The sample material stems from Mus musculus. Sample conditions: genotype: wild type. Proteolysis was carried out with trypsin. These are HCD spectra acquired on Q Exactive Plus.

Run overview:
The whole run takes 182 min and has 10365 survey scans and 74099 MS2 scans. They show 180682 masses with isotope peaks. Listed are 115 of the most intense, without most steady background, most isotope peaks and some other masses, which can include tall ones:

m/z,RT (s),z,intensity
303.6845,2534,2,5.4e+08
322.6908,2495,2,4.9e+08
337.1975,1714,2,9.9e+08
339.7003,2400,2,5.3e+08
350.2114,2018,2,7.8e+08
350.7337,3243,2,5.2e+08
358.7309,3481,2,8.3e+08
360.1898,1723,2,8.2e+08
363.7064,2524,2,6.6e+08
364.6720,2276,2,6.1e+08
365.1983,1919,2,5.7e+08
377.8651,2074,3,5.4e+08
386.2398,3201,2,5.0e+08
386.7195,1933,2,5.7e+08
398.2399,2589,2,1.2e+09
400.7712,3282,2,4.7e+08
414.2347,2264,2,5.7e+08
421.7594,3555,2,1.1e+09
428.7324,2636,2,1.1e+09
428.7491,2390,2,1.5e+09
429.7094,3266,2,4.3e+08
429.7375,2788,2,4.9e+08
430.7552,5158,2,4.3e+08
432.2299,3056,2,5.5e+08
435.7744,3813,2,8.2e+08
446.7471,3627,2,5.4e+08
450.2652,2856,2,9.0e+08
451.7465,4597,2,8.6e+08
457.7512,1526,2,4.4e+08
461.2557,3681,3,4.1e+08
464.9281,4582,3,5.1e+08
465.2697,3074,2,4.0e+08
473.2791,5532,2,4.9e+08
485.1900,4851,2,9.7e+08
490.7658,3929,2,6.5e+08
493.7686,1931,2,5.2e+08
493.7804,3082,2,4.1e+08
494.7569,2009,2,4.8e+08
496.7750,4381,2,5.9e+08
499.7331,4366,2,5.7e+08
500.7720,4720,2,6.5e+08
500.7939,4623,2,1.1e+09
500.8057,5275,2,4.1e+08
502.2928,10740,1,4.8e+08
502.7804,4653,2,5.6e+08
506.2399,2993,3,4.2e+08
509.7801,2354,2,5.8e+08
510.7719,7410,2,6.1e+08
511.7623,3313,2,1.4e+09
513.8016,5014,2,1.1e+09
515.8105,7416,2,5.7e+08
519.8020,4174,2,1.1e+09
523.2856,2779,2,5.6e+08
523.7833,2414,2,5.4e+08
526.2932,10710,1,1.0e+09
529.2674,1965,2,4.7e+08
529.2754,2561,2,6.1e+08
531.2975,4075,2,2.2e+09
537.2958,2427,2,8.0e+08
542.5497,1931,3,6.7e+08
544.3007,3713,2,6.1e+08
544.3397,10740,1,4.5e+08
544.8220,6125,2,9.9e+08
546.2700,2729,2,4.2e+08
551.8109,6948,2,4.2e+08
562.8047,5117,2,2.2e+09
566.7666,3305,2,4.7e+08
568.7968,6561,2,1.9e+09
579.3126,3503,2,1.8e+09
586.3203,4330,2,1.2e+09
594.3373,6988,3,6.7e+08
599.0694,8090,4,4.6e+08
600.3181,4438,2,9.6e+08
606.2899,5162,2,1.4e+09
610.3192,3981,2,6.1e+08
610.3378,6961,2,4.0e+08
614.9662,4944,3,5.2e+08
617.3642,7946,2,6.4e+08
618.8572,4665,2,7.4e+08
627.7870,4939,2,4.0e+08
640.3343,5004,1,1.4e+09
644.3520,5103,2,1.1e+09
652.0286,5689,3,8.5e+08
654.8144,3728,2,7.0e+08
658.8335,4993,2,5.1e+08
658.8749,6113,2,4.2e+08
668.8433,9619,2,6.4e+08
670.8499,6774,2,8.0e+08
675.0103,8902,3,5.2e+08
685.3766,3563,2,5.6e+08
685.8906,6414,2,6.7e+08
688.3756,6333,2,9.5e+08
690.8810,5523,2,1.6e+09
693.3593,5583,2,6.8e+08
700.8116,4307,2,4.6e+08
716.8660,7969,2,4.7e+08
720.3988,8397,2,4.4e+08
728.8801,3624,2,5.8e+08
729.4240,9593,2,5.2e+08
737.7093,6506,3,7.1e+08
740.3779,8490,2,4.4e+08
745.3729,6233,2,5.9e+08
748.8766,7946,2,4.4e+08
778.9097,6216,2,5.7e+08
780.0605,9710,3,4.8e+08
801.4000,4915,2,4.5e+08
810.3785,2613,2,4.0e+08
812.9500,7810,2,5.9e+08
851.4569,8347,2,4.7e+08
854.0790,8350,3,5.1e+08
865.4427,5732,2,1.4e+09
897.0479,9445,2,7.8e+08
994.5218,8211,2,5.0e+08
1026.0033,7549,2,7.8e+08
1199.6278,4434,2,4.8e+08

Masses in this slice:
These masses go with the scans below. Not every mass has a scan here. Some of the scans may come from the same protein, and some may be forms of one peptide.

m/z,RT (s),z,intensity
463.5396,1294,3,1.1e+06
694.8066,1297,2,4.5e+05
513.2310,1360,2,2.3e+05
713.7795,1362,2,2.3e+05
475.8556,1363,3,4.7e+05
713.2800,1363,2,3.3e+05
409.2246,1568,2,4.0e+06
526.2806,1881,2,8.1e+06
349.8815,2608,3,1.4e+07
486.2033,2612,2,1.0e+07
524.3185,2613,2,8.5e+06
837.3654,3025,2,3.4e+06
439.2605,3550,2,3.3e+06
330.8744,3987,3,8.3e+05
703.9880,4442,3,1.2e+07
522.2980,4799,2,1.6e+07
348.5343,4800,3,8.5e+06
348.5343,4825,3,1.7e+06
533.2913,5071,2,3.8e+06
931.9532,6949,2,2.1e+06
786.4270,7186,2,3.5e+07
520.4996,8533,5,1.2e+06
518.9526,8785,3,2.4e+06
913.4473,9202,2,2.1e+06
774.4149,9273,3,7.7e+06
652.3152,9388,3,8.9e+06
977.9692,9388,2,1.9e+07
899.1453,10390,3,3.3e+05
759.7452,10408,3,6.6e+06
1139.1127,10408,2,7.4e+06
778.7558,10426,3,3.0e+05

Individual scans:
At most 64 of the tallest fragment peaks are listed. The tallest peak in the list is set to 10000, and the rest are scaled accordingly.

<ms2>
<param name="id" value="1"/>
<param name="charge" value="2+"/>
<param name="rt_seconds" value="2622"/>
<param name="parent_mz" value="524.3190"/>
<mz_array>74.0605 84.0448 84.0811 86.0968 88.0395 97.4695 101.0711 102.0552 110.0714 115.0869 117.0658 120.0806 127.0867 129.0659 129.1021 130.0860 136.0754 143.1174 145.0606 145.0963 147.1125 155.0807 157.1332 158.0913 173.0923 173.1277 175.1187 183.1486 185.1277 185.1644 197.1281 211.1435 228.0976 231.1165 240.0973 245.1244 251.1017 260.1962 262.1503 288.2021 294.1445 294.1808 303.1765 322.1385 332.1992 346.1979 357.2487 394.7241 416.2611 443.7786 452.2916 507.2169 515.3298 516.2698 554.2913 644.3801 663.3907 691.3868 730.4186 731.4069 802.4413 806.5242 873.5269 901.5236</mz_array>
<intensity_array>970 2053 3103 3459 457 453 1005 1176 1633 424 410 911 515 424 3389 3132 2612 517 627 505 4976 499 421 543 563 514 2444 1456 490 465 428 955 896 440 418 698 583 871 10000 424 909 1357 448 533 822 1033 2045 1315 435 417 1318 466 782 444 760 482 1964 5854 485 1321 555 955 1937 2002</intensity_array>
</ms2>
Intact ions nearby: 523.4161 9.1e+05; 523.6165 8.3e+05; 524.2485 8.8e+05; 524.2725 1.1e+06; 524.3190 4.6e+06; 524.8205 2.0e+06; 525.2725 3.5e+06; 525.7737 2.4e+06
Matches: {"SGPPRPVPLK": "99%"}
Marked peaks: 691.3868 = b7, 147.1125 = y1, 86.0968 = imm. L/I, 129.1021 = y1-H2O, 130.0860 = y1-NH3, 84.0811 = imm. K-NH3, 357.2487 = y3, 901.5236 = b9, 663.3907 = a7, 873.5269 = a9, 294.1808 = PVP internal, 452.2916 = y8 2+, 394.7241 = b8 2+, 346.1979 = b7 2+, 806.5242 = y7, 260.1962 = y2, 145.0606 = b2, 443.7786 = y8-NH3 2+, 117.0658 = a2

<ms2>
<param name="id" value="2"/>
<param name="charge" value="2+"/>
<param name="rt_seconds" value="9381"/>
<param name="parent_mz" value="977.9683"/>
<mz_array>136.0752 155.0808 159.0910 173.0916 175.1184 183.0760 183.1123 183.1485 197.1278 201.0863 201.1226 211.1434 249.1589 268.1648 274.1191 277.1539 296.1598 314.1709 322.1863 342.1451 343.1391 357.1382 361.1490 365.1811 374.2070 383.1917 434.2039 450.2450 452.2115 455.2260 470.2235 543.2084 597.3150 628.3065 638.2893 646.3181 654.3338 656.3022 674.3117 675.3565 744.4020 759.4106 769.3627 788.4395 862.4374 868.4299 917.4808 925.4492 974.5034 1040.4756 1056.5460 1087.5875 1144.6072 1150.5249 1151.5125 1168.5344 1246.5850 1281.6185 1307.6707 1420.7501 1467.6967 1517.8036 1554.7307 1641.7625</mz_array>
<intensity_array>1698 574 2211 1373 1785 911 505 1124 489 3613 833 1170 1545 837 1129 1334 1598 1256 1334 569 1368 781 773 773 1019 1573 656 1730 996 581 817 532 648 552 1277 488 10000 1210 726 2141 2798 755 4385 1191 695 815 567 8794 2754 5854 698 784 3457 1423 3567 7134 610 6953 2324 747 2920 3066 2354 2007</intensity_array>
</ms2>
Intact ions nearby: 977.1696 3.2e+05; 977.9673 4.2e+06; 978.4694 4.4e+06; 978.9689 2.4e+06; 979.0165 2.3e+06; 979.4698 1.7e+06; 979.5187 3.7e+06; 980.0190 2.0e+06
Matches: {"EALSSWLQDGVDGFQFR": "99%"}
Marked peaks: 654.3338 = y5, 925.4492 = y8, 1168.5344 = y10, 1281.6185 = y11, 1040.4756 = y9, 769.3627 = y6, 201.0863 = b2, 1151.5125 = y10-NH3, 1467.6967 = y12, 1554.7307 = y13, 159.0910 = imm. W, 1641.7625 = y14, 175.1184 = y1, 450.2450 = y3, 296.1598 = b3-H2O, 383.1917 = b4-H2O, 1150.5249 = y10-H2O, 173.0916 = a2, 343.1391 = SSW-H2O internal, 322.1863 = y2, 314.1709 = b3, 656.3022 = b6-H2O, 274.1191 = SW internal, 183.0760 = b2-H2O, 201.1226 = LS internal, 470.2235 = b5-H2O, 868.4299 = y7, 361.1490 = SSW internal, 674.3117 = b6, 597.3150 = y4, 183.1123 = LS-H2O internal, 646.3181 = a6

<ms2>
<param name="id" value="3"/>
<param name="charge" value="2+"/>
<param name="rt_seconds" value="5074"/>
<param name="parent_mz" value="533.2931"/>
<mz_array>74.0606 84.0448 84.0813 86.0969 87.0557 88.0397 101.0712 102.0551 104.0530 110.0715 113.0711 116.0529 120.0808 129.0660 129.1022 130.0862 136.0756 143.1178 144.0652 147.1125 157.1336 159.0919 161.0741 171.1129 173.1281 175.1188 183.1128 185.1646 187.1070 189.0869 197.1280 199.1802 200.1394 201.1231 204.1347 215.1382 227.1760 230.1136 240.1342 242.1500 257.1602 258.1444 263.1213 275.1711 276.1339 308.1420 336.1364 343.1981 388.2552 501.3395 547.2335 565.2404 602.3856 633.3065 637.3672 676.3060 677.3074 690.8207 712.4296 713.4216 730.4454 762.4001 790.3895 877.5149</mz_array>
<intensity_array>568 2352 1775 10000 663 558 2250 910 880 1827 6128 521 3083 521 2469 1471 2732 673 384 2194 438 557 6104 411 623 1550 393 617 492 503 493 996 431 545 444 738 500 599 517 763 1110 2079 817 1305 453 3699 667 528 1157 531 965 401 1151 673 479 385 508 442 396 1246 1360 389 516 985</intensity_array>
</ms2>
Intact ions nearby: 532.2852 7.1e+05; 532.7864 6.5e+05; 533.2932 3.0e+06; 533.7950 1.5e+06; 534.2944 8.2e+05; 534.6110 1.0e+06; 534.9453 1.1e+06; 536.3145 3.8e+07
Matches: {"[Carbamidomethyl]-MFQTLIQK": "85%"}
Marked peaks: 86.0969 = imm. L/I, 161.0741 = a1, 308.1420 = a2, 120.0808 = imm. F, 129.1022 = y1-H2O, 84.0448 = imm. Q-NH3, 101.0712 = imm. Q, 147.1125 = y1, 258.1444 = y2-NH3, 84.0813 = imm. K-NH3, 130.0862 = y1-NH3, 730.4454 = y6, 275.1711 = y2, 713.4216 = y6-NH3, 388.2552 = y3, 602.3856 = y5, 257.1602 = y2-H2O, 199.1802 = LI-CO internal, 877.5149 = y7, 547.2335 = b4-H2O, 104.0530 = imm. M, 242.1500 = IQ internal, 215.1382 = TL internal, 336.1364 = b2, 230.1136 = QT internal, 74.0606 = imm. T, 501.3395 = y4, 343.1981 = QTL internal, 227.1760 = LI internal, 197.1280 = TL-H2O internal, 276.1339 = FQ internal, 565.2404 = b4, 712.4296 = y6-H2O

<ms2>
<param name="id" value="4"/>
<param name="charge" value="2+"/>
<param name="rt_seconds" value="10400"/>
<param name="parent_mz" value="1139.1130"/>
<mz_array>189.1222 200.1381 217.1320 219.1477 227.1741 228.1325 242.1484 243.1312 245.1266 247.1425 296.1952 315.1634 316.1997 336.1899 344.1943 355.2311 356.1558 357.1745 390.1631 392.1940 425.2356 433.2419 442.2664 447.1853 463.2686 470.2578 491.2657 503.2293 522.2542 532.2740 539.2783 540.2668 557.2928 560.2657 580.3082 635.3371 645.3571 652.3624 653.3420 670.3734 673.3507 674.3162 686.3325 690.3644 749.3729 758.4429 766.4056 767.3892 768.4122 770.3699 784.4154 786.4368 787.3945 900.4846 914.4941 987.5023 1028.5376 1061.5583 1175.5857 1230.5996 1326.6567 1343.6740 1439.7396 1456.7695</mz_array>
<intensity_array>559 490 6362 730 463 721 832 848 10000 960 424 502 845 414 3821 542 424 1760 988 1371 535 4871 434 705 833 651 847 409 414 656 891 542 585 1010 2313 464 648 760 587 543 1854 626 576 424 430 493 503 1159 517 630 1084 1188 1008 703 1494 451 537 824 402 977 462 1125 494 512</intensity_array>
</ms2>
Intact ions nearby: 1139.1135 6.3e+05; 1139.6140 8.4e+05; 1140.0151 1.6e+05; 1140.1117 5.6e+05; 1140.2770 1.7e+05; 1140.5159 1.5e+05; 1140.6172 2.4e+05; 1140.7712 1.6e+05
Matches: {"LENLSLNPYEGLLLQFPFVA": "99%"}
Marked peaks: 433.2419 = y4, 344.1943 = PFV internal, 580.3082 = y5, 673.3507 = PYEGLL internal, 357.1745 = b3, 392.1940 = FPF internal, 767.3892 = b7-NH3, 1343.6740 = b12, 784.4154 = b7, 560.2657 = PYEGL internal, 390.1631 = PYE internal, 1230.5996 = b11, 539.2783 = b5-H2O, 243.1312 = b2, 491.2657 = FPFV internal, 652.3624 = b6-H2O, 447.1853 = PYEG internal, 470.2578 = b4, 653.3420 = b6-NH3, 557.2928 = b5, 189.1222 = y2, 670.3734 = b6, 540.2668 = b5-NH3, 355.2311 = LLQ internal, 1456.7695 = b13, 766.4056 = b7-H2O, 315.1634 = NLS internal, 1439.7396 = b13-NH3, 1326.6567 = b12-NH3, 442.2664 = a4, 336.1899 = y3

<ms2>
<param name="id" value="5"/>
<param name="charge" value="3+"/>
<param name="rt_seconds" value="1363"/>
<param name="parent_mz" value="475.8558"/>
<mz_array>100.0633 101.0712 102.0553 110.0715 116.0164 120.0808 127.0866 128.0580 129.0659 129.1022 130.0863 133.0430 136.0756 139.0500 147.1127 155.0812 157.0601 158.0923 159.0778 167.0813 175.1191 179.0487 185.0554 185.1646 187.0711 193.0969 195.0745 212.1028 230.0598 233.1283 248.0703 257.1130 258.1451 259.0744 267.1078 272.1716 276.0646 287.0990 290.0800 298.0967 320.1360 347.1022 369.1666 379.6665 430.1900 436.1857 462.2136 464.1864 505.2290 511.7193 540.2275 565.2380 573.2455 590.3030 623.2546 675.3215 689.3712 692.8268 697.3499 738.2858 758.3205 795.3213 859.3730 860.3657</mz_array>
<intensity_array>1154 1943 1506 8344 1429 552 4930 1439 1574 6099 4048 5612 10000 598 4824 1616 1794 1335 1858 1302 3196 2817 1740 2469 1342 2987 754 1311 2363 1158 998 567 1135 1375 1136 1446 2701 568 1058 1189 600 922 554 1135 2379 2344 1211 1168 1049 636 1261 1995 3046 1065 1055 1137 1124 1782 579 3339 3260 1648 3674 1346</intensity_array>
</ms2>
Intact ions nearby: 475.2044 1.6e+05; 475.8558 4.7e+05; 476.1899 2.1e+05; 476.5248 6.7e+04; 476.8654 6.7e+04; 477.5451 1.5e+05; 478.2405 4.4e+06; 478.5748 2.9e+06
Matches: {"C[Carbamidomethyl]DAGYTGQHC[Carbamidomethyl]EK": "99%"}
Marked peaks: 136.0756 = imm. Y, 110.0715 = imm. H, 129.1022 = y1-H2O, 133.0430 = a1, 147.1127 = y1, 130.0863 = y1-NH3, 859.3730 = y7, 758.3205 = y6, 573.2455 = y4, 276.0646 = b2, 430.1900 = y7 2+, 436.1857 = y3, 101.0712 = imm. Q, 159.0778 = TG internal, 129.0659 = AG internal, 102.0553 = imm. E, 187.0711 = DA internal, 540.2275 = y9 2+, 298.0967 = HC[Carbamidomethyl] internal, 258.1451 = y2-H2O, 379.6665 = y6 2+, 290.0800 = C[Carbamidomethyl]E internal, 248.0703 = a2, 347.1022 = b3, 511.7193 = y8 2+

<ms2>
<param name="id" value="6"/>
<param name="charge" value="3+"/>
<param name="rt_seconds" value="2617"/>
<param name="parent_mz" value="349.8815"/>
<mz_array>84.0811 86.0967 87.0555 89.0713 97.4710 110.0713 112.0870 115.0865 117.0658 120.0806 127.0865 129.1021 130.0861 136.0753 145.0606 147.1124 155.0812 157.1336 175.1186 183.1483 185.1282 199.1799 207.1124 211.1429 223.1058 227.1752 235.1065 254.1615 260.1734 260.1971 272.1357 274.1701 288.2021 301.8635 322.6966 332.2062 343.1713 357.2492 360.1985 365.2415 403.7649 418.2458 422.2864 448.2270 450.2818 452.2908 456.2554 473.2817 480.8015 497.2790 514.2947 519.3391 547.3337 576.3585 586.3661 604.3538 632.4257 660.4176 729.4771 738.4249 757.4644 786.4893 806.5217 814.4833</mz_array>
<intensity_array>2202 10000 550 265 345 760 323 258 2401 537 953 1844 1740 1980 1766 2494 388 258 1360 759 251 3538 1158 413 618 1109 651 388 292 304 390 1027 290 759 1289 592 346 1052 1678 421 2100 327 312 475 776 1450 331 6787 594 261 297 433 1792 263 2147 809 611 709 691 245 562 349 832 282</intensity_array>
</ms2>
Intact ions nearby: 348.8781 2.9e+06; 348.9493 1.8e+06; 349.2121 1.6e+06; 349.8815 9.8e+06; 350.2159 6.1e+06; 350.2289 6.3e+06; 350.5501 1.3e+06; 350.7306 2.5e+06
Same neutral mass as scan 1, in a different charge state and at about the same time. The peaks in common include that scan's b2, y1, y2, y3, y7 and y8 2+.
Matches: {"SGPPRPVPLK": "99%"}
Marked peaks: 86.0967 = imm. L/I, 147.1124 = y1, 117.0658 = a2, 84.0811 = imm. K-NH3, 403.7649 = y7 2+, 129.1021 = y1-H2O, 547.3337 = PPRPV internal, 145.0606 = b2, 130.0861 = y1-NH3, 452.2908 = y8 2+, 357.2492 = y3, 806.5217 = y7, 450.2818 = PRPV internal, 301.8635 = y8 3+, 660.4176 = PRPVPL internal, 480.8015 = y9 2+, 112.0870 = imm. R-NH3, 260.1971 = y2

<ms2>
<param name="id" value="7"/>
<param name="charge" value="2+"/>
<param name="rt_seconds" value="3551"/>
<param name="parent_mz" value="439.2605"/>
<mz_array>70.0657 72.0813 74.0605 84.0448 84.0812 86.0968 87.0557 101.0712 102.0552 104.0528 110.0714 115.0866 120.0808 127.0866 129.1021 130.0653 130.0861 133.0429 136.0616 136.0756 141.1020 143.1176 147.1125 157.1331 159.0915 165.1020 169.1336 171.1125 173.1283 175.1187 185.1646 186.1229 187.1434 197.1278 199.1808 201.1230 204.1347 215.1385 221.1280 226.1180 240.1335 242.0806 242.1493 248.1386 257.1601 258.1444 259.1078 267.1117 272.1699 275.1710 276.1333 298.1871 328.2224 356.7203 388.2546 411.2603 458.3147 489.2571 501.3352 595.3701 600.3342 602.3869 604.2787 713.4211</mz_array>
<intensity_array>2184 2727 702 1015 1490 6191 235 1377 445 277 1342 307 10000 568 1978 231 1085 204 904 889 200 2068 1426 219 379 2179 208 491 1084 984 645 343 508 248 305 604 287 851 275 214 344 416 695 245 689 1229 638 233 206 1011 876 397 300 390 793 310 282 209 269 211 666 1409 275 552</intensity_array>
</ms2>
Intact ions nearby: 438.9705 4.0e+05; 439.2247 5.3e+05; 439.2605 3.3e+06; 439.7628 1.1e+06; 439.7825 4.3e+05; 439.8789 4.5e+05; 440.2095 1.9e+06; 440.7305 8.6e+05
Against scan 3, the neutral mass is about 188.07 Da lighter. Shared peaks include scan 3's y1, y2, y3, y4 and y5.
Matches: {"FQTLIQK": "90%", "FQTLLQK": "5%"}
Marked peaks for the first candidate: 120.0808 = imm. F, 86.0968 = imm. L/I, 129.1021 = y1-H2O, 84.0812 = imm. K-NH3, 147.1125 = y1, 602.3869 = y5, 101.0712 = imm. Q, 258.1444 = y2-NH3, 130.0861 = y1-NH3, 84.0448 = imm. Q-NH3, 275.1710 = y2, 276.1333 = b2, 215.1385 = TL internal, 388.2546 = y3, 74.0605 = imm. T, 242.1493 = IQ internal, 257.1601 = y2-H2O, 259.1078 = b2-NH3, 713.4211 = y6-NH3, 187.1434 = TL-CO internal, 356.7203 = y6-H2O 2+, 328.2224 = TLI internal, 501.3352 = y4, 197.1278 = TL-H2O internal, 248.1386 = a2

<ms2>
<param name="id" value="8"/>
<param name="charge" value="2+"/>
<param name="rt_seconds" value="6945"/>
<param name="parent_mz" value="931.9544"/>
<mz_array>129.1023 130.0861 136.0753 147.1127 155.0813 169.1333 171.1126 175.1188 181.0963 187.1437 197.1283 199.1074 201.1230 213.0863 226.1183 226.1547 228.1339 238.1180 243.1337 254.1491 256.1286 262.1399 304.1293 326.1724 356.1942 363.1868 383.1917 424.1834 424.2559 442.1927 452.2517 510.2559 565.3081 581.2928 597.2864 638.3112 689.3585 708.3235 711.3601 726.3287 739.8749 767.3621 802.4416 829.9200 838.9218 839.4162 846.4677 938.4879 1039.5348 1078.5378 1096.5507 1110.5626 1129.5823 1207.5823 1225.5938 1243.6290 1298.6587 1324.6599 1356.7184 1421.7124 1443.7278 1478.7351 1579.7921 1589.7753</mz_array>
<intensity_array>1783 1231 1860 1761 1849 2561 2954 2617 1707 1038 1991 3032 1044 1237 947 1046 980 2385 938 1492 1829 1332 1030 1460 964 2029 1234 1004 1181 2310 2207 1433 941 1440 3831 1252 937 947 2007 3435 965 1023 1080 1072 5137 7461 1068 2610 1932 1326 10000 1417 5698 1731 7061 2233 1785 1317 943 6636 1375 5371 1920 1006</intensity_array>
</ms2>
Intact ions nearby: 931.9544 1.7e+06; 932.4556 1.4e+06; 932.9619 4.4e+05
Matches: {"ADPTGPVEGTVIESFTDK": "99%"}
Marked peaks: 1096.5507 = y10, 839.4162 = y7, 1225.5938 = y11, 1421.7124 = y13, 1478.7351 = y14, 838.9218 = y16 2+, 597.2864 = y5, 726.3287 = y6, 199.1074 = PT internal, 171.1126 = PT-CO internal, 938.4879 = y8, 169.1333 = PV-CO internal, 442.1927 = b5, 452.2517 = PTGPV internal, 363.1868 = y3, 711.3601 = y13 2+, 197.1283 = PV internal, 1039.5348 = y9, 1579.7921 = y15, 155.0813 = GP internal, 256.1286 = a3, 129.1023 = y1-H2O, 147.1127 = y1, 1207.5823 = y11-H2O, 181.0963 = PT-H2O internal, 254.1491 = GPV internal, 326.1724 = PVE internal, 581.2928 = PTGPVE internal, 510.2559 = y4, 262.1399 = y2, 1078.5378 = y10-H2O, 1324.6599 = y12, 638.3112 = b7, 213.0863 = DP internal, 383.1917 = GPVE internal, 130.0861 = y1-NH3, 829.9200 = y16-H2O 2+, 201.1230 = TV internal, 767.3621 = b8, 424.1834 = b5-H2O, 739.8749 = y14 2+, 708.3235 = y6-H2O, 243.1337 = IE internal

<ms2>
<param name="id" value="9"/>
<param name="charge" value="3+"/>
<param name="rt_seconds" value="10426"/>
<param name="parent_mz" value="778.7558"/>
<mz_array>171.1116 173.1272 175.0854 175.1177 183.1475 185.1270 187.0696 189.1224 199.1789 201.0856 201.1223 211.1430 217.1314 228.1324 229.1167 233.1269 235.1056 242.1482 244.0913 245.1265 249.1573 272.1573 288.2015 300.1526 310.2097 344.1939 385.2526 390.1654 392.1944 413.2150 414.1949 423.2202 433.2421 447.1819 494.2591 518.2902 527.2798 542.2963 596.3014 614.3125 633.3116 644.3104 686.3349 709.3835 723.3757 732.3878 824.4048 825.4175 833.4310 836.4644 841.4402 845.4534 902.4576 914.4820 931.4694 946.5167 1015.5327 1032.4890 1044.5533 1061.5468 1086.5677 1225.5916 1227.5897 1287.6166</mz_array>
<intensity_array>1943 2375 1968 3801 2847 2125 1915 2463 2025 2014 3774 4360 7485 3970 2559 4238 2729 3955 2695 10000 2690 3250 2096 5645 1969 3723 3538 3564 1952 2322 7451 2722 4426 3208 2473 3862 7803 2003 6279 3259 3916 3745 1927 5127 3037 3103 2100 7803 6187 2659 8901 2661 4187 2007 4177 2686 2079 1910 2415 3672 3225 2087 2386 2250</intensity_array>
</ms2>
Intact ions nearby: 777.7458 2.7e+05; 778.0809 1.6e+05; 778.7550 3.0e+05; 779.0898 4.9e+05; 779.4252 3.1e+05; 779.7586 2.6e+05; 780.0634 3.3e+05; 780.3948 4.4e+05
Matches: {"[Carbamidomethyl]-LENLSLNPYEGLLLQFPFVA": "40%"}
Marked peaks: 841.4402 = b7, 527.2798 = b4, 414.1949 = b3, 596.3014 = b5-H2O, 300.1526 = b2, 709.3835 = b6-H2O, 433.2421 = y4, 344.1939 = PFV internal, 390.1654 = PYE internal, 614.3125 = b5, 272.1573 = a2, 447.1819 = PYEG internal, 189.1224 = y2, 1287.6166 = b11, 824.4048 = b7-NH3, 392.1944 = FPF internal, 171.1116 = b1

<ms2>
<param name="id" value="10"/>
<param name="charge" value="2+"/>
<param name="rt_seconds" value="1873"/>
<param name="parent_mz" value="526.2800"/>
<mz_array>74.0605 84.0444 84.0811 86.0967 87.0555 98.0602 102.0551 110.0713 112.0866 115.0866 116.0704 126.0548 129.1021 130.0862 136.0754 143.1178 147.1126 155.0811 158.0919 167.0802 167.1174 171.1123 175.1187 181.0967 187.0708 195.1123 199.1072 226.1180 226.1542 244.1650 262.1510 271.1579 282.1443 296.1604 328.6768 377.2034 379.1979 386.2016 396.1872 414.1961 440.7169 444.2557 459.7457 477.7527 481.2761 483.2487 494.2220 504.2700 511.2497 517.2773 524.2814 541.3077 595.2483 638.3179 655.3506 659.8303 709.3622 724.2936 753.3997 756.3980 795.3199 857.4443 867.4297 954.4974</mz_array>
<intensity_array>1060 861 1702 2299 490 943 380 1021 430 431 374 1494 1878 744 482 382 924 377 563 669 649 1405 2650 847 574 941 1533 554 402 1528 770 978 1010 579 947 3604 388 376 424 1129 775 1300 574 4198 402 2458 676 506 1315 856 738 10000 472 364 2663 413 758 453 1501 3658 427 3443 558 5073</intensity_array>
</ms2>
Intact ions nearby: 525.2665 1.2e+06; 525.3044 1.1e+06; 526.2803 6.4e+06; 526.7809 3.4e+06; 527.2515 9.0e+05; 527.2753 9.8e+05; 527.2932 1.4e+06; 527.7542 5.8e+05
Matches: {"PPTTNPPTAR": "99%"}
Marked peaks: 541.3077 = y5, 954.4974 = y9, 477.7527 = y9 2+, 756.3980 = y7, 857.4443 = y8, 655.3506 = y6, 175.1187 = y1, 199.1072 = PT internal, 171.1123 = PT-CO internal, 511.2497 = b5, 444.2557 = y4, 414.1961 = PTTN internal, 74.0605 = imm. T, 271.1579 = y5 2+, 195.1123 = b2, 517.2773 = p-H2O 2+, 181.0967 = PT-H2O internal, 262.1510 = y5-H2O 2+, 524.2814 = y5-NH3, 494.2220 = b5-NH3, 167.1174 = a2, 296.1604 = b3, 158.0919 = y1-NH3, 87.0555 = imm. N, 112.0866 = imm. R-NH3, 379.1979 = b4-H2O, 638.3179 = y6-NH3

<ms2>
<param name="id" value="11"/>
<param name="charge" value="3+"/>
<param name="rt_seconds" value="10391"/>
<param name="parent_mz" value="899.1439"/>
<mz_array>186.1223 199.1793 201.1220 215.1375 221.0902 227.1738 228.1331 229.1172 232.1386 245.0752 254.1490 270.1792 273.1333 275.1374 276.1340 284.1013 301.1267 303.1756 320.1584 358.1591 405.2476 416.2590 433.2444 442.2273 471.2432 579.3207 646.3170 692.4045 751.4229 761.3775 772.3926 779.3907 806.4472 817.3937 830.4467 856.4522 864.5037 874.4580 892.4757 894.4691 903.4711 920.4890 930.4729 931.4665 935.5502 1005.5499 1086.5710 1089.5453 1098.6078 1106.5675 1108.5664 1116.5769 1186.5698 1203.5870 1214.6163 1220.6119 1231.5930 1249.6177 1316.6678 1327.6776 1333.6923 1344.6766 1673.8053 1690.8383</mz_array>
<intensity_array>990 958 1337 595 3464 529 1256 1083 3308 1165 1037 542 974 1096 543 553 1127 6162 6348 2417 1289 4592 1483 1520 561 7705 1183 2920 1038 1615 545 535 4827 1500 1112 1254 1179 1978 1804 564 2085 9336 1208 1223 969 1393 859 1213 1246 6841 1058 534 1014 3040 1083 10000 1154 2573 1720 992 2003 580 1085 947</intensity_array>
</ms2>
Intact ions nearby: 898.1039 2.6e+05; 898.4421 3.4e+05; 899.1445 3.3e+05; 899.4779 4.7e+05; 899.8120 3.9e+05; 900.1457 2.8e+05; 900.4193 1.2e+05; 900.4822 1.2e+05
Matches: {"YGVISTGTLIEDLLNWNNLYIAGR": "99%"}
Marked peaks: 1220.6119 = y10, 920.4890 = y8, 579.3207 = y5, 1106.5675 = y9, 320.1584 = b3, 303.1756 = y3, 806.4472 = y7, 416.2590 = y4, 221.0902 = b2, 232.1386 = y2, 1203.5870 = y10-NH3, 692.4045 = y6, 1249.6177 = b12, 358.1591 = IED internal, 903.4711 = y8-NH3, 1333.6923 = y11, 874.4580 = b9-H2O, 892.4757 = b9, 1316.6678 = y11-NH3, 761.3775 = b8-H2O, 433.2444 = b4, 1005.5499 = b10, 201.1220 = IS internal, 405.2476 = a4, 228.1331 = LN internal, 1089.5453 = y9-NH3, 245.0752 = ED internal, 301.1267 = NW internal, 1673.8053 = y14-NH3, 229.1172 = DL internal, 273.1333 = NW-CO internal, 199.1793 = LI-CO internal, 1690.8383 = y14, 215.1375 = TL internal, 471.2432 = LIED internal, 772.3926 = y13-H2O 2+, 270.1792 = GVI internal, 779.3907 = b8, 1116.5769 = b11-H2O, 227.1738 = LI internal

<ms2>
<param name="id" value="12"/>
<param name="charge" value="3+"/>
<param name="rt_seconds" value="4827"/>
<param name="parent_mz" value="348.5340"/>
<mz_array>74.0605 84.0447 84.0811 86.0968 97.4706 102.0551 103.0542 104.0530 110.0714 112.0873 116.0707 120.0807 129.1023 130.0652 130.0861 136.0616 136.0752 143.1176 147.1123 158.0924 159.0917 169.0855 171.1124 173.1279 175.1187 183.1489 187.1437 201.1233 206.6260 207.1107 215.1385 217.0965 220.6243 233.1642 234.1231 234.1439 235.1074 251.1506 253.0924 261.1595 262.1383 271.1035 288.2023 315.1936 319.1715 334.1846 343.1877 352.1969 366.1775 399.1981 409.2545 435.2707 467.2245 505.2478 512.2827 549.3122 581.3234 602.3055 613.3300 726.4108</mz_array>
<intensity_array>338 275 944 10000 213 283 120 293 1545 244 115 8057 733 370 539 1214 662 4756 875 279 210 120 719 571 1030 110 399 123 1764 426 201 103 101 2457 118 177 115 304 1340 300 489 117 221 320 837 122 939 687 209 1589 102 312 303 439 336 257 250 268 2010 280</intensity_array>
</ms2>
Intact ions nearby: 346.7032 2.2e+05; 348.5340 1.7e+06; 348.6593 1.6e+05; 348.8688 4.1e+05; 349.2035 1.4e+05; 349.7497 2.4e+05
Matches: {"GLFITIHDK": "99%"}
Marked peaks: 86.0968 = imm. L/I, 120.0807 = imm. F, 143.1176 = a2, 233.1642 = LF-CO internal, 613.3300 = y5, 399.1981 = y3, 110.0714 = imm. H, 253.0924 = HD internal, 84.0811 = imm. K-NH3, 147.1123 = y1, 129.1023 = y1-H2O, 171.1124 = b2, 352.1969 = TIH internal, 130.0861 = y1-NH3, 262.1383 = y2, 187.1437 = IT-CO internal, 74.0605 = y1 2+, 512.2827 = y4, 251.1506 = IH internal, 467.2245 = TIHD internal, 261.1595 = LF internal, 726.4108 = y6, 366.1775 = IHD internal, 215.1385 = IT internal, 334.1846 = TIH-H2O internal

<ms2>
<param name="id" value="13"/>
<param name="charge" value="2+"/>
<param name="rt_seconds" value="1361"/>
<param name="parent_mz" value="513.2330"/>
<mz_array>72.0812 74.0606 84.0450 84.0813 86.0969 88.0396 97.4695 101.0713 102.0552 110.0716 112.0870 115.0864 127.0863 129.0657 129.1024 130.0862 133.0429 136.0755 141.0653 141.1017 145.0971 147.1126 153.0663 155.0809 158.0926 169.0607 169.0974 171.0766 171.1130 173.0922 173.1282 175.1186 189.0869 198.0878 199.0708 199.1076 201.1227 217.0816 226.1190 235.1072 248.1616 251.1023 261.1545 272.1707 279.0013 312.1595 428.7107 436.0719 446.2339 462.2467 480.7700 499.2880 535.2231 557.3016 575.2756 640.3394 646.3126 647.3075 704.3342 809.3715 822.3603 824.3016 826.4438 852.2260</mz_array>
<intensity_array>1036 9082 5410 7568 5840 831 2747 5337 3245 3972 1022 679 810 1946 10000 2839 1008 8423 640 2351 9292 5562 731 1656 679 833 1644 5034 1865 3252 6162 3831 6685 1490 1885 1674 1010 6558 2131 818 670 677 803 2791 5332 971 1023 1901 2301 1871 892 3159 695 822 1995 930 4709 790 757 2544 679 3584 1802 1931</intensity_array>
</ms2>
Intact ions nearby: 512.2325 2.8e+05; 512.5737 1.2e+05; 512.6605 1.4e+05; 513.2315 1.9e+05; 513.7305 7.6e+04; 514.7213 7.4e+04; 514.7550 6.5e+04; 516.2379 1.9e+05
Matches: {"TDYAENANK": "99%"}
Marked peaks: 129.1024 = y1-H2O, 74.0606 = a1, 136.0755 = imm. Y, 84.0813 = imm. K-NH3, 189.0869 = a2, 217.0816 = b2, 147.1126 = y1, 84.0450 = imm. E-H2O, 646.3126 = y6, 102.0552 = imm. E, 130.0862 = y1-NH3, 809.3715 = y7, 446.2339 = y4, 575.2756 = y5, 199.0708 = b2-H2O, 88.0396 = imm. D, 261.1545 = y2

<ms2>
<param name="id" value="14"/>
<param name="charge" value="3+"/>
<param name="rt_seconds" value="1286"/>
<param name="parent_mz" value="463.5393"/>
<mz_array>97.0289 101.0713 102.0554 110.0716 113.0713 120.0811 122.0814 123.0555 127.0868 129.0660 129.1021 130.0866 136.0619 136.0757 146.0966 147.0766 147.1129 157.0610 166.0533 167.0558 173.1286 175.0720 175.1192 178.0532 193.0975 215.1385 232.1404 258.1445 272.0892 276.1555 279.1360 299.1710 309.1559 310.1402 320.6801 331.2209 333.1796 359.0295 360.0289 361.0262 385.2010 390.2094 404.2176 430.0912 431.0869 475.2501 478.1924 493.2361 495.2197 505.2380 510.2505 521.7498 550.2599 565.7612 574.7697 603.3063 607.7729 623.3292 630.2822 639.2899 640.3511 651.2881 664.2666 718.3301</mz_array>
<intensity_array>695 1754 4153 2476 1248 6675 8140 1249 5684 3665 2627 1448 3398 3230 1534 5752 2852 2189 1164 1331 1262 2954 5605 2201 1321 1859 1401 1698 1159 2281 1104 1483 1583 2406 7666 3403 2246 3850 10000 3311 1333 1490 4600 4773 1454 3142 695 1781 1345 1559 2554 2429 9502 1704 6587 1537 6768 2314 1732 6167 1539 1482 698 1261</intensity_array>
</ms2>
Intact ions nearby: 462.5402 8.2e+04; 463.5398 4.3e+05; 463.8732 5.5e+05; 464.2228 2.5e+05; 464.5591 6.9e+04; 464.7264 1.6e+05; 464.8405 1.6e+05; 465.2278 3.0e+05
Matches: {"SSDGGSEEPPDRR": "99%"}
Marked peaks: 550.2599 = y10 2+, 320.6801 = y5 2+, 607.7729 = y11 2+, 147.0766 = a2, 175.1192 = y1, 102.0554 = imm. E, 331.2209 = y2, 175.0720 = b2, 521.7498 = y9 2+, 310.1402 = PPD internal, 623.3292 = y5-NH3, 157.0610 = b2-H2O, 493.2361 = y8 2+, 640.3511 = y5, 651.2881 = y12 2+, 385.2010 = y6 2+, 272.0892 = b3-H2O

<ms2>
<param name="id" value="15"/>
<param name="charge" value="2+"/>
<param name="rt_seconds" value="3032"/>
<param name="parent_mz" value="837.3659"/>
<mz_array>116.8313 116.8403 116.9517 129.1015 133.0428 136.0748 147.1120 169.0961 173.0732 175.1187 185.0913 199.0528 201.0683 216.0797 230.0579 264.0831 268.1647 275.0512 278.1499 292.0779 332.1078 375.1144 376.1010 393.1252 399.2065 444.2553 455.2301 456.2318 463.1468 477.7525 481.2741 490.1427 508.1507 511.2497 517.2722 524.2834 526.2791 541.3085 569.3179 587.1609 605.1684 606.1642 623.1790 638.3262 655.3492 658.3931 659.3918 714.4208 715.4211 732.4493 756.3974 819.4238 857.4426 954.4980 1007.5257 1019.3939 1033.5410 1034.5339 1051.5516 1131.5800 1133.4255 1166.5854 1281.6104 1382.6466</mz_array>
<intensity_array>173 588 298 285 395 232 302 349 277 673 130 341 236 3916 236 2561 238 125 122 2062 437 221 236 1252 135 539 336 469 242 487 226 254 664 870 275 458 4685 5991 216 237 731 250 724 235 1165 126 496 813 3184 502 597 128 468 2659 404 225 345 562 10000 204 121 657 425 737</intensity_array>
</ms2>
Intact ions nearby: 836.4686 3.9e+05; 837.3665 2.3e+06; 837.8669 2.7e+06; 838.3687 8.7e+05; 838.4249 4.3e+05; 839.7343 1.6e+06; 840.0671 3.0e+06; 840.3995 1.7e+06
Compared with scan 10, this peptide measures about 622.17 Da heavier. Shared peaks include scan 10's y1, y4, y5, y6, y7, y8, y9 and y9 2+. Moved by the same mass: scan 10's b5 to 1133.4255 (b10 here).
Matches: {"C[Carbamidomethyl]MTDDPPTTNPPTAR": "99%"}
Marked peaks: 1051.5516 = y10, 541.3085 = y5, 526.2791 = y10 2+, 954.4980 = y9, 264.0831 = a2, 292.0779 = b2, 393.1252 = b3, 655.3492 = y6, 511.2497 = PPTTN internal, 1382.6466 = y13, 605.1684 = b5-H2O, 623.1790 = b5, 175.1187 = y1, 508.1507 = b4, 1166.5854 = y11, 756.3974 = y7, 1034.5339 = y10-NH3, 444.2553 = y4, 477.7525 = y9 2+, 857.4426 = y8, 524.2834 = y5-NH3, 332.1078 = TDD internal, 1281.6104 = y12, 133.0428 = a1, 1033.5410 = y10-H2O, 517.2722 = y10-H2O 2+, 490.1427 = b4-H2O, 463.1468 = MTDD internal, 638.3262 = y6-NH3, 375.1144 = b3-H2O, 1133.4255 = b10

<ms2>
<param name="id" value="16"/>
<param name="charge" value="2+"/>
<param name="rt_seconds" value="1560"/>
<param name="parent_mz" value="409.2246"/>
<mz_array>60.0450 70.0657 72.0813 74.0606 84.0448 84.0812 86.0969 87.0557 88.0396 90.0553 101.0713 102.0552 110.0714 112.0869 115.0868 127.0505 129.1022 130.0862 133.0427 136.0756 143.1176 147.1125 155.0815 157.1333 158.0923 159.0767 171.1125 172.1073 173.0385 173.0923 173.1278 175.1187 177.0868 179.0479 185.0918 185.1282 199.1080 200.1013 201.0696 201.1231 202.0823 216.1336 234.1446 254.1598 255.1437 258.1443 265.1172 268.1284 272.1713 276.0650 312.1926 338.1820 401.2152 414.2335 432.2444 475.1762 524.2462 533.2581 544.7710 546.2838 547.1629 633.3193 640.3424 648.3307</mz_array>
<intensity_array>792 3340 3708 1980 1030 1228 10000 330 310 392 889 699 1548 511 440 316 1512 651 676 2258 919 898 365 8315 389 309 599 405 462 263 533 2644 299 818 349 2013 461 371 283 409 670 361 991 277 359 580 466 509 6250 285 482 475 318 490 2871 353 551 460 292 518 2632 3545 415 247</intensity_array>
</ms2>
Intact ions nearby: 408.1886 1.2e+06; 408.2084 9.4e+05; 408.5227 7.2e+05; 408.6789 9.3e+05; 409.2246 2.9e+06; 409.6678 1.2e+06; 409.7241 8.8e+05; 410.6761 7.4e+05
Matches: {"ALSNPTSK": "98%"}
Marked peaks: 86.0969 = imm. L/I, 157.1333 = a2, 633.3193 = y6, 70.0657 = imm. P, 432.2444 = y4, 185.1282 = b2, 74.0606 = imm. T, 129.1022 = y1-H2O, 84.0812 = imm. K-NH3, 234.1446 = y2, 147.1125 = y1, 60.0450 = imm. S, 202.0823 = SN internal, 130.0862 = y1-NH3, 171.1125 = PT-CO internal, 173.1278 = LS-CO internal, 546.2838 = y5, 414.2335 = y4-H2O, 199.1080 = PT internal, 201.1231 = LS internal, 216.1336 = y2-H2O, 87.0557 = imm. N

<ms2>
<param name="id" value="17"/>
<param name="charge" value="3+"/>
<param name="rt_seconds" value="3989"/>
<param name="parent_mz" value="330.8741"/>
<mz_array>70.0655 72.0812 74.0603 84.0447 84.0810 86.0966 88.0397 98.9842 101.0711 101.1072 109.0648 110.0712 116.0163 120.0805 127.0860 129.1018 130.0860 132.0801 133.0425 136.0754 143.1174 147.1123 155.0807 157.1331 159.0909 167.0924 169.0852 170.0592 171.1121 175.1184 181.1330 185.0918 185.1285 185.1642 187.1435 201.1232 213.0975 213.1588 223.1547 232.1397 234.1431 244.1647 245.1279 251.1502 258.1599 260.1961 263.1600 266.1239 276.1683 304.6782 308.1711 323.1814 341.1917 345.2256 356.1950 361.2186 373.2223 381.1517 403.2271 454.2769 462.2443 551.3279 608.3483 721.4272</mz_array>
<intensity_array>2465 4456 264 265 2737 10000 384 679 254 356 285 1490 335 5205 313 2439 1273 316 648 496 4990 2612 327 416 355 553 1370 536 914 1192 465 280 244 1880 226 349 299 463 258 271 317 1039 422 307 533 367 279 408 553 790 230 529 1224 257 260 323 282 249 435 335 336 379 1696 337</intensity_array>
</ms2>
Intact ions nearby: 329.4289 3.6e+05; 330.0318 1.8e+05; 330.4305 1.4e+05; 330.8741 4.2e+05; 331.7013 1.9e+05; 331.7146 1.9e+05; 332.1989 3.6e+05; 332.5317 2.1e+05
Matches: {"GLVLGPIH[Carbamidomethyl]K": "90%"}
Marked peaks: 86.0966 = imm. L/I, 143.1174 = a2, 72.0812 = imm. V, 84.0810 = imm. K-NH3, 147.1123 = y1, 70.0655 = imm. P, 129.1018 = y1-H2O, 185.1642 = LV-CO internal, 608.3483 = y5, 110.0712 = imm. H, 130.0860 = y1-NH3, 341.1917 = y2, 171.1121 = b2, 304.6782 = y5 2+, 276.1683 = y4 2+, 323.1814 = y2-H2O, 213.1588 = LV internal, 551.3279 = y4, 101.1072 = imm. K, 721.4272 = y6, 462.2443 = GPIH[Carbamidomethyl] internal, 454.2769 = y3, 155.0807 = GP internal, 361.2186 = y6 2+, 127.0860 = GP-CO internal, 74.0603 = y1 2+, 308.1711 = IH[Carbamidomethyl] internal

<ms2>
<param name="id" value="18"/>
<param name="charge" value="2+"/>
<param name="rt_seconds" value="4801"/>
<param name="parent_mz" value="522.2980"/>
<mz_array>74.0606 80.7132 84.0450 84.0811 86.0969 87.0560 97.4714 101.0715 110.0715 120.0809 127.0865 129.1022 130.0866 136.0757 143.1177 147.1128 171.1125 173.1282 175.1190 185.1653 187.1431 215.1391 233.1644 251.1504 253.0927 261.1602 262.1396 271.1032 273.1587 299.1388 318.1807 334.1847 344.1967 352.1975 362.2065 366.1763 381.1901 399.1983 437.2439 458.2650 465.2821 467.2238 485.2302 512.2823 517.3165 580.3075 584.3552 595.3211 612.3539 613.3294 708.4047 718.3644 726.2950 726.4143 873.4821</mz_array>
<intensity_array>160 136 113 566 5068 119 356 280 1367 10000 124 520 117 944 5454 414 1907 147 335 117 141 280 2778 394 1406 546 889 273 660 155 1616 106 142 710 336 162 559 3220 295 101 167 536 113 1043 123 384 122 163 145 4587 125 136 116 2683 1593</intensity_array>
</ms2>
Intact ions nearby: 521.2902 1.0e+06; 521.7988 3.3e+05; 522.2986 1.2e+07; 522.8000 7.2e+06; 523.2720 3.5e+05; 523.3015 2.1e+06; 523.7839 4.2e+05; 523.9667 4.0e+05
The same neutral mass as scan 12, at another charge and at about the same time. The peaks in common include that scan's b2, y1, y2, y3, y4, y5 and y6.
Matches: {"GLFITIHDK": "99%"}
Marked peaks: 120.0809 = imm. F, 143.1177 = a2, 86.0969 = imm. L/I, 613.3294 = y5, 399.1983 = y3, 233.1644 = LF-CO internal, 726.4143 = y6, 171.1125 = b2, 318.1807 = b3, 873.4821 = y7, 253.0927 = HD internal, 110.0715 = imm. H, 512.2823 = y4, 262.1396 = y2, 352.1975 = TIH internal, 84.0811 = imm. K-NH3, 381.1901 = y3-H2O, 261.1602 = LF internal, 467.2238 = TIHD internal, 129.1022 = y1-H2O, 147.1128 = y1, 251.1504 = IH internal, 362.2065 = FIT internal, 437.2439 = y7 2+, 215.1391 = IT internal, 465.2821 = ITIH internal, 595.3211 = y5-H2O, 366.1763 = IHD internal, 74.0606 = imm. T, 344.1967 = FIT-H2O internal, 187.1431 = IT-CO internal, 708.4047 = y6-H2O, 130.0866 = y1-NH3, 334.1847 = TIH-H2O internal

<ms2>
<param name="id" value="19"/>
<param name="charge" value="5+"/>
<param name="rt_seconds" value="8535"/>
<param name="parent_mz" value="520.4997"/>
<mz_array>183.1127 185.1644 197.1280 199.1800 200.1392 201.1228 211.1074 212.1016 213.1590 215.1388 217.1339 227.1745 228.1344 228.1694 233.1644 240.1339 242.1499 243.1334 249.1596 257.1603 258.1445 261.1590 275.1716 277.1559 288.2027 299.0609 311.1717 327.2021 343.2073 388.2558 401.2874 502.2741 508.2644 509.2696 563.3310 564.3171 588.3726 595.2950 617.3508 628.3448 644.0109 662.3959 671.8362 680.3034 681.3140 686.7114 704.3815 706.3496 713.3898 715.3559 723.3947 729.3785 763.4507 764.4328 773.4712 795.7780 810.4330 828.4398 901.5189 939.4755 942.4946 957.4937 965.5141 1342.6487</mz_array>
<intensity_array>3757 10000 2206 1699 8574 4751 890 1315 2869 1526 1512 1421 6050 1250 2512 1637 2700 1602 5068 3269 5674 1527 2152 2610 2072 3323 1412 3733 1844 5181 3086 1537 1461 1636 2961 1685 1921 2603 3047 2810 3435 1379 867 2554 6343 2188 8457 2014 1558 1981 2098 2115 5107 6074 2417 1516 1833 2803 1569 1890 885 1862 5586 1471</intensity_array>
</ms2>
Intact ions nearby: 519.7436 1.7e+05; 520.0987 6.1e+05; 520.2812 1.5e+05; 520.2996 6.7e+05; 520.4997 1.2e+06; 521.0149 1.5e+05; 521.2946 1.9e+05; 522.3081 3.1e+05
Matches: {"VLNIVKPNVGHFRELYESILQK at M+2": "90%"}
Marked peaks: 185.1644 = a2, 704.3815 = y11-H2O 2+, 258.1445 = y2-NH3, 965.5141 = y16 2+, 388.2558 = y3, 327.2021 = b3, 644.0109 = y16 3+, 257.1603 = y2-H2O, 213.1590 = b2, 686.7114 = y17 3+, 275.1716 = y2, 588.3726 = y5, 810.4330 = y13 2+, 713.3898 = y11 2+, 311.1717 = PNV internal

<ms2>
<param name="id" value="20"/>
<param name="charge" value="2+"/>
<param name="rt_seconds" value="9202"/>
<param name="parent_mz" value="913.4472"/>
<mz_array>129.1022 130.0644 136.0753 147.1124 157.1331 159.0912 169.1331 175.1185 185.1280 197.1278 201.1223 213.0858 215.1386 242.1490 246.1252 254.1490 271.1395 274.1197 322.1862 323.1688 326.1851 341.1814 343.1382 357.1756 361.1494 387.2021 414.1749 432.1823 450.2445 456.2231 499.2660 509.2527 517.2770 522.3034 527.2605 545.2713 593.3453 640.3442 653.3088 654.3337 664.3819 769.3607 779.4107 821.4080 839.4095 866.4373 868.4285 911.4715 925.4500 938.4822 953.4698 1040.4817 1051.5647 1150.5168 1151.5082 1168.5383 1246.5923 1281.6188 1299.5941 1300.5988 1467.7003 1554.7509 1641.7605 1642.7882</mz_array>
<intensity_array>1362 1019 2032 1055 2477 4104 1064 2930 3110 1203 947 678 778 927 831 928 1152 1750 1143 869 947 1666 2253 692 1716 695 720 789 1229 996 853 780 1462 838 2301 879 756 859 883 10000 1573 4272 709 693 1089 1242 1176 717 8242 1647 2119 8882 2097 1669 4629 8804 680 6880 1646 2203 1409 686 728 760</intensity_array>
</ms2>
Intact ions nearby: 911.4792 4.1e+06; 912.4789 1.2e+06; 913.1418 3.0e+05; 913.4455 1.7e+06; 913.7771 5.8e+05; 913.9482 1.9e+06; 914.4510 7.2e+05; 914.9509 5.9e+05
Relative to scan 2, the neutral mass is about 129.04 Da lighter. Recurring here: scan 2's y6, y7, y8, y9, y10, y11, y12 and y14. Shifted by that mass: that scan's b3 to 185.1280 (b2 here), b6 to 545.2713 (b5 here).
Matches: {"ALSSWLQDGVDGFQFR": "99%"}
Marked peaks: 654.3337 = y5, 1040.4817 = y9, 1168.5383 = y10, 925.4500 = y8, 1281.6188 = y11, 1151.5082 = y10-NH3, 769.3607 = y6, 159.0912 = imm. W, 185.1280 = b2, 175.1185 = y1, 157.1331 = a2, 527.2605 = b5-H2O, 343.1382 = SSW-H2O internal, 274.1197 = SW internal, 361.1494 = SSW internal, 1150.5168 = y10-H2O, 341.1814 = b4-H2O, 517.2770 = a5, 1467.7003 = y12, 450.2445 = y3, 868.4285 = y7, 322.1862 = y2, 201.1223 = LS internal, 254.1490 = b3-H2O, 242.1490 = LQ internal, 545.2713 = b5, 640.3442 = b6-H2O, 246.1252 = SW-CO internal, 1641.7605 = y14, 387.2021 = SWL internal, 357.1756 = LQD internal

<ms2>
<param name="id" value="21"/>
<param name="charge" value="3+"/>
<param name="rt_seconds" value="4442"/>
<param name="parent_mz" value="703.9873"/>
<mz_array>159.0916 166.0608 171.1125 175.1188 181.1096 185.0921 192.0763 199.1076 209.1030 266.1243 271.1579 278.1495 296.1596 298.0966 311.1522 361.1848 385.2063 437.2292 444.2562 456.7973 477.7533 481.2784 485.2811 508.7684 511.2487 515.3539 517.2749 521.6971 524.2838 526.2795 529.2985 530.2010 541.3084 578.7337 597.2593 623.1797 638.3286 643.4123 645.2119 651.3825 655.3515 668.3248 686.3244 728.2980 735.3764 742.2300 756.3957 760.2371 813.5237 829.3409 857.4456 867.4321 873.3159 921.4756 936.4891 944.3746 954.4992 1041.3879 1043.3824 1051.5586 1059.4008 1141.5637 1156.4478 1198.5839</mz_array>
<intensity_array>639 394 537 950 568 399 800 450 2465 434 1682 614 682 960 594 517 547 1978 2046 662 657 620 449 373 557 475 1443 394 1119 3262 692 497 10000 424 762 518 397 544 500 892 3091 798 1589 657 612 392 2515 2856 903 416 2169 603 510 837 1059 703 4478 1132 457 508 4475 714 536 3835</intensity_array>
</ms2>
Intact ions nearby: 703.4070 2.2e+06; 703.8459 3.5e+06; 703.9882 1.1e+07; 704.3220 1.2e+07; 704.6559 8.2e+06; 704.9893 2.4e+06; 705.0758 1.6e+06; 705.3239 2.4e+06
Against scan 15, the neutral mass is about 436.22 Da heavier. Shared peaks include scan 15's y5, y6, y7, y8, y9, y9 2+, y10 and y10 2+. Moved by the same mass: that scan's b2 to 728.2980 (b5 here), b3 to 829.3409 (b6 here), b4 to 944.3746 (b7 here), b5 to 1059.4008 (b8 here).
Matches: {"WLHC[Carbamidomethyl]MTDDPPTTNPPTAR": "99%"}
Marked peaks: 541.3084 = y5, 954.4992 = y9, 1059.4008 = b8, 526.2795 = y10 2+, 655.3515 = y6, 756.3957 = y7, 857.4456 = y8, 444.2562 = y4, 437.2292 = b3, 271.1579 = y5 2+, 517.2749 = y10-H2O 2+, 1041.3879 = b8-H2O, 524.2838 = y5-NH3, 936.4891 = y9-H2O, 298.0966 = HC[Carbamidomethyl] internal, 175.1188 = y1, 597.2593 = b4, 944.3746 = b7, 296.1596 = PPT internal, 477.7533 = y9 2+, 728.2980 = b5, 159.0916 = imm. W, 278.1495 = PPT-H2O internal, 511.2487 = PPTTN internal, 171.1125 = PT-CO internal, 1156.4478 = b9, 1051.5586 = y10, 530.2010 = b8 2+, 199.1076 = PT internal, 578.7337 = b9 2+, 829.3409 = b6, 638.3286 = y6-NH3

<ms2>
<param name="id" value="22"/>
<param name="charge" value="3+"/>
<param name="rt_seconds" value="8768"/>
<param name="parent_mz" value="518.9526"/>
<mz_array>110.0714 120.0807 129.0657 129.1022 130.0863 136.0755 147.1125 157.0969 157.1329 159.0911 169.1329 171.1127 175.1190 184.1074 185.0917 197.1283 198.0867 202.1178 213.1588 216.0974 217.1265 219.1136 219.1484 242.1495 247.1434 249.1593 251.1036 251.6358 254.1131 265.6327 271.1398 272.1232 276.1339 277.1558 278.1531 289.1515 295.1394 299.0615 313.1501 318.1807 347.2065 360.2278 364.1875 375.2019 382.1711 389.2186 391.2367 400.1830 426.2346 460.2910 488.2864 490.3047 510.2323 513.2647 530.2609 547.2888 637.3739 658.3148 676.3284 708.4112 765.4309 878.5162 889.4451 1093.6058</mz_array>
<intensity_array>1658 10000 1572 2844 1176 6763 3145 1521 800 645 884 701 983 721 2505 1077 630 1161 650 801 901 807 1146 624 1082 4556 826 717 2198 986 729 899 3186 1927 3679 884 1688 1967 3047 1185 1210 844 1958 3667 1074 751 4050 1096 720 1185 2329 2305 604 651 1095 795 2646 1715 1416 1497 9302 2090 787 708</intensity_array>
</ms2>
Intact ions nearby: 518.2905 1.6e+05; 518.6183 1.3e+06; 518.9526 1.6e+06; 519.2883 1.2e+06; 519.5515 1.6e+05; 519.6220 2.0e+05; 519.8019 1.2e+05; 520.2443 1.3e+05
Matches: none found

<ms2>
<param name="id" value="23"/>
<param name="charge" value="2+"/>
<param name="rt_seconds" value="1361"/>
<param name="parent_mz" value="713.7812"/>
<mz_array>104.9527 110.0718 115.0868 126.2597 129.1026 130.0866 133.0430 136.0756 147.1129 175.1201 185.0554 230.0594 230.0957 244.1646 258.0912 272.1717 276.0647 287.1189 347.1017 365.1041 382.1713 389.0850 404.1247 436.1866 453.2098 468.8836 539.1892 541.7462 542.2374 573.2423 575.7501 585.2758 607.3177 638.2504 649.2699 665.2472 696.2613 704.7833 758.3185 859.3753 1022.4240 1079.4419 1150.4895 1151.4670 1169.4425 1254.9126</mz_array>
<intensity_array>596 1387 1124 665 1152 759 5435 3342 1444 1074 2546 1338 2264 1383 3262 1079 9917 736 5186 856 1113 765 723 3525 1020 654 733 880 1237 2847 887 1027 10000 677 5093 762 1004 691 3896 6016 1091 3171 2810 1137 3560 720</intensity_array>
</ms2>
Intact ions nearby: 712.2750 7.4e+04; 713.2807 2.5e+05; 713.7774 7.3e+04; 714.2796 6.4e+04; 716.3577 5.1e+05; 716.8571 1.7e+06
Matches: {"C[Carbamidomethyl]DAGYTGQHC[Carbamidomethyl]EK at M+1": "99%"}
Marked peaks: 276.0647 = b2, 859.3753 = y7, 133.0430 = a1, 347.1017 = b3, 758.3185 = y6, 436.1866 = y3, 136.0756 = imm. Y, 1079.4419 = y9, 573.2423 = y4, 1150.4895 = y10, 147.1129 = y1, 110.0718 = imm. H, 129.1026 = y1-H2O, 1022.4240 = y8, 575.7501 = y10 2+, 130.0866 = y1-NH3, 404.1247 = b4

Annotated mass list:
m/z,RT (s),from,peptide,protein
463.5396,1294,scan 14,SSDGGSEEPPDRR,Tanc2
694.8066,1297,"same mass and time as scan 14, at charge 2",SSDGGSEEPPDRR,Tanc2
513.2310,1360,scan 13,TDYAENANK,Tmeff2
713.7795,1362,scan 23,C[Carbamidomethyl]DAGYTGQHC[Carbamidomethyl]EK at M+1,Tmeff2
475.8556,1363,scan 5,C[Carbamidomethyl]DAGYTGQHC[Carbamidomethyl]EK,Tmeff2
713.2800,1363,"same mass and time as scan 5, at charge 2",C[Carbamidomethyl]DAGYTGQHC[Carbamidomethyl]EK,Tmeff2
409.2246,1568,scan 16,ALSNPTSK,Me3 (or a close relative)
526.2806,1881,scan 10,PPTTNPPTAR,Ndufa12
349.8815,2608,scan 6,SGPPRPVPLK,Me3
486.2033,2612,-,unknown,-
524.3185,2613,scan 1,SGPPRPVPLK,Me3
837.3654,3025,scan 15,C[Carbamidomethyl]MTDDPPTTNPPTAR,Ndufa12
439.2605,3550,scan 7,FQTLIQK,Atp5mj (or a close relative)
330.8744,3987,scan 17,GLVLGPIH[Carbamidomethyl]K,Slc3a2
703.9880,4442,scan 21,WLHC[Carbamidomethyl]MTDDPPTTNPPTAR,Ndufa12
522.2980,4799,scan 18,GLFITIHDK,Me3
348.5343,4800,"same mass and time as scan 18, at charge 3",GLFITIHDK,Me3
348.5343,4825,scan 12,GLFITIHDK,Me3
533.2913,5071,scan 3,[Carbamidomethyl]-MFQTLIQK,Atp5mj
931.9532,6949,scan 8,ADPTGPVEGTVIESFTDK,Mtif2
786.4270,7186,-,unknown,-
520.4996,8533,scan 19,VLNIVKPNVGHFRELYESILQK at M+2,Tamm41
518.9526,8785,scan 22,unknown,-
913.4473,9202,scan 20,ALSSWLQDGVDGFQFR,Slc3a2
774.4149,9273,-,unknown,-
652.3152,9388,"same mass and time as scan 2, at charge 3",EALSSWLQDGVDGFQFR,Slc3a2
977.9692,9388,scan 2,EALSSWLQDGVDGFQFR,Slc3a2
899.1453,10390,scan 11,YGVISTGTLIEDLLNWNNLYIAGR,Tamm41
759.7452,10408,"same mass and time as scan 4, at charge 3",LENLSLNPYEGLLLQFPFVA,Slc3a2
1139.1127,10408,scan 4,LENLSLNPYEGLLLQFPFVA,Slc3a2
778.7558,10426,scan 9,[Carbamidomethyl]-LENLSLNPYEGLLLQFPFVA (only a guess),"Slc3a2, if the peptide is right"

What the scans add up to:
- Scans 1, 6, 12, 16 and 18: 3 peptides of NADP-dependent malic enzyme, mitochondrial (Me3, Q8BMF3). These scans cover residues 38-47, 157-165 and 440-447 of its 604 residues. 1 of the peptides could also come from a close relative.
- Scans 2, 4, 17 and 20: 4 peptides of Amino acid transporter heavy chain SLC3A2 (Slc3a2, P10852). These scans cover residues 151-159, 226-242 and 507-526 of its 526 residues. Scan 9 may belong here too.
- Scans 3 and 7: 2 peptides of ATP synthase F(0) complex subunit j, mitochondrial (Atp5mj, P56379). These scans cover residues 1-8 of its 58 residues. 1 of the peptides could also come from a close relative.
- Scans 5, 13 and 23: 2 peptides of Tomoregulin-2 (Tmeff2, Q9QYM9). These scans cover residues 245-253 and 291-302 of its 374 residues.
- Scans 10, 15 and 21: 3 peptides of NADH dehydrogenase [ubiquinone] 1 alpha subcomplex subunit 12 (Ndufa12, Q7TMF3). These scans cover residues 89-106 of its 145 residues.
- Scans 11 and 19: 2 peptides of Phosphatidate cytidylyltransferase, mitochondrial (Tamm41, Q3TUH1). These scans cover residues 110-133 and 201-222 of its 337 residues.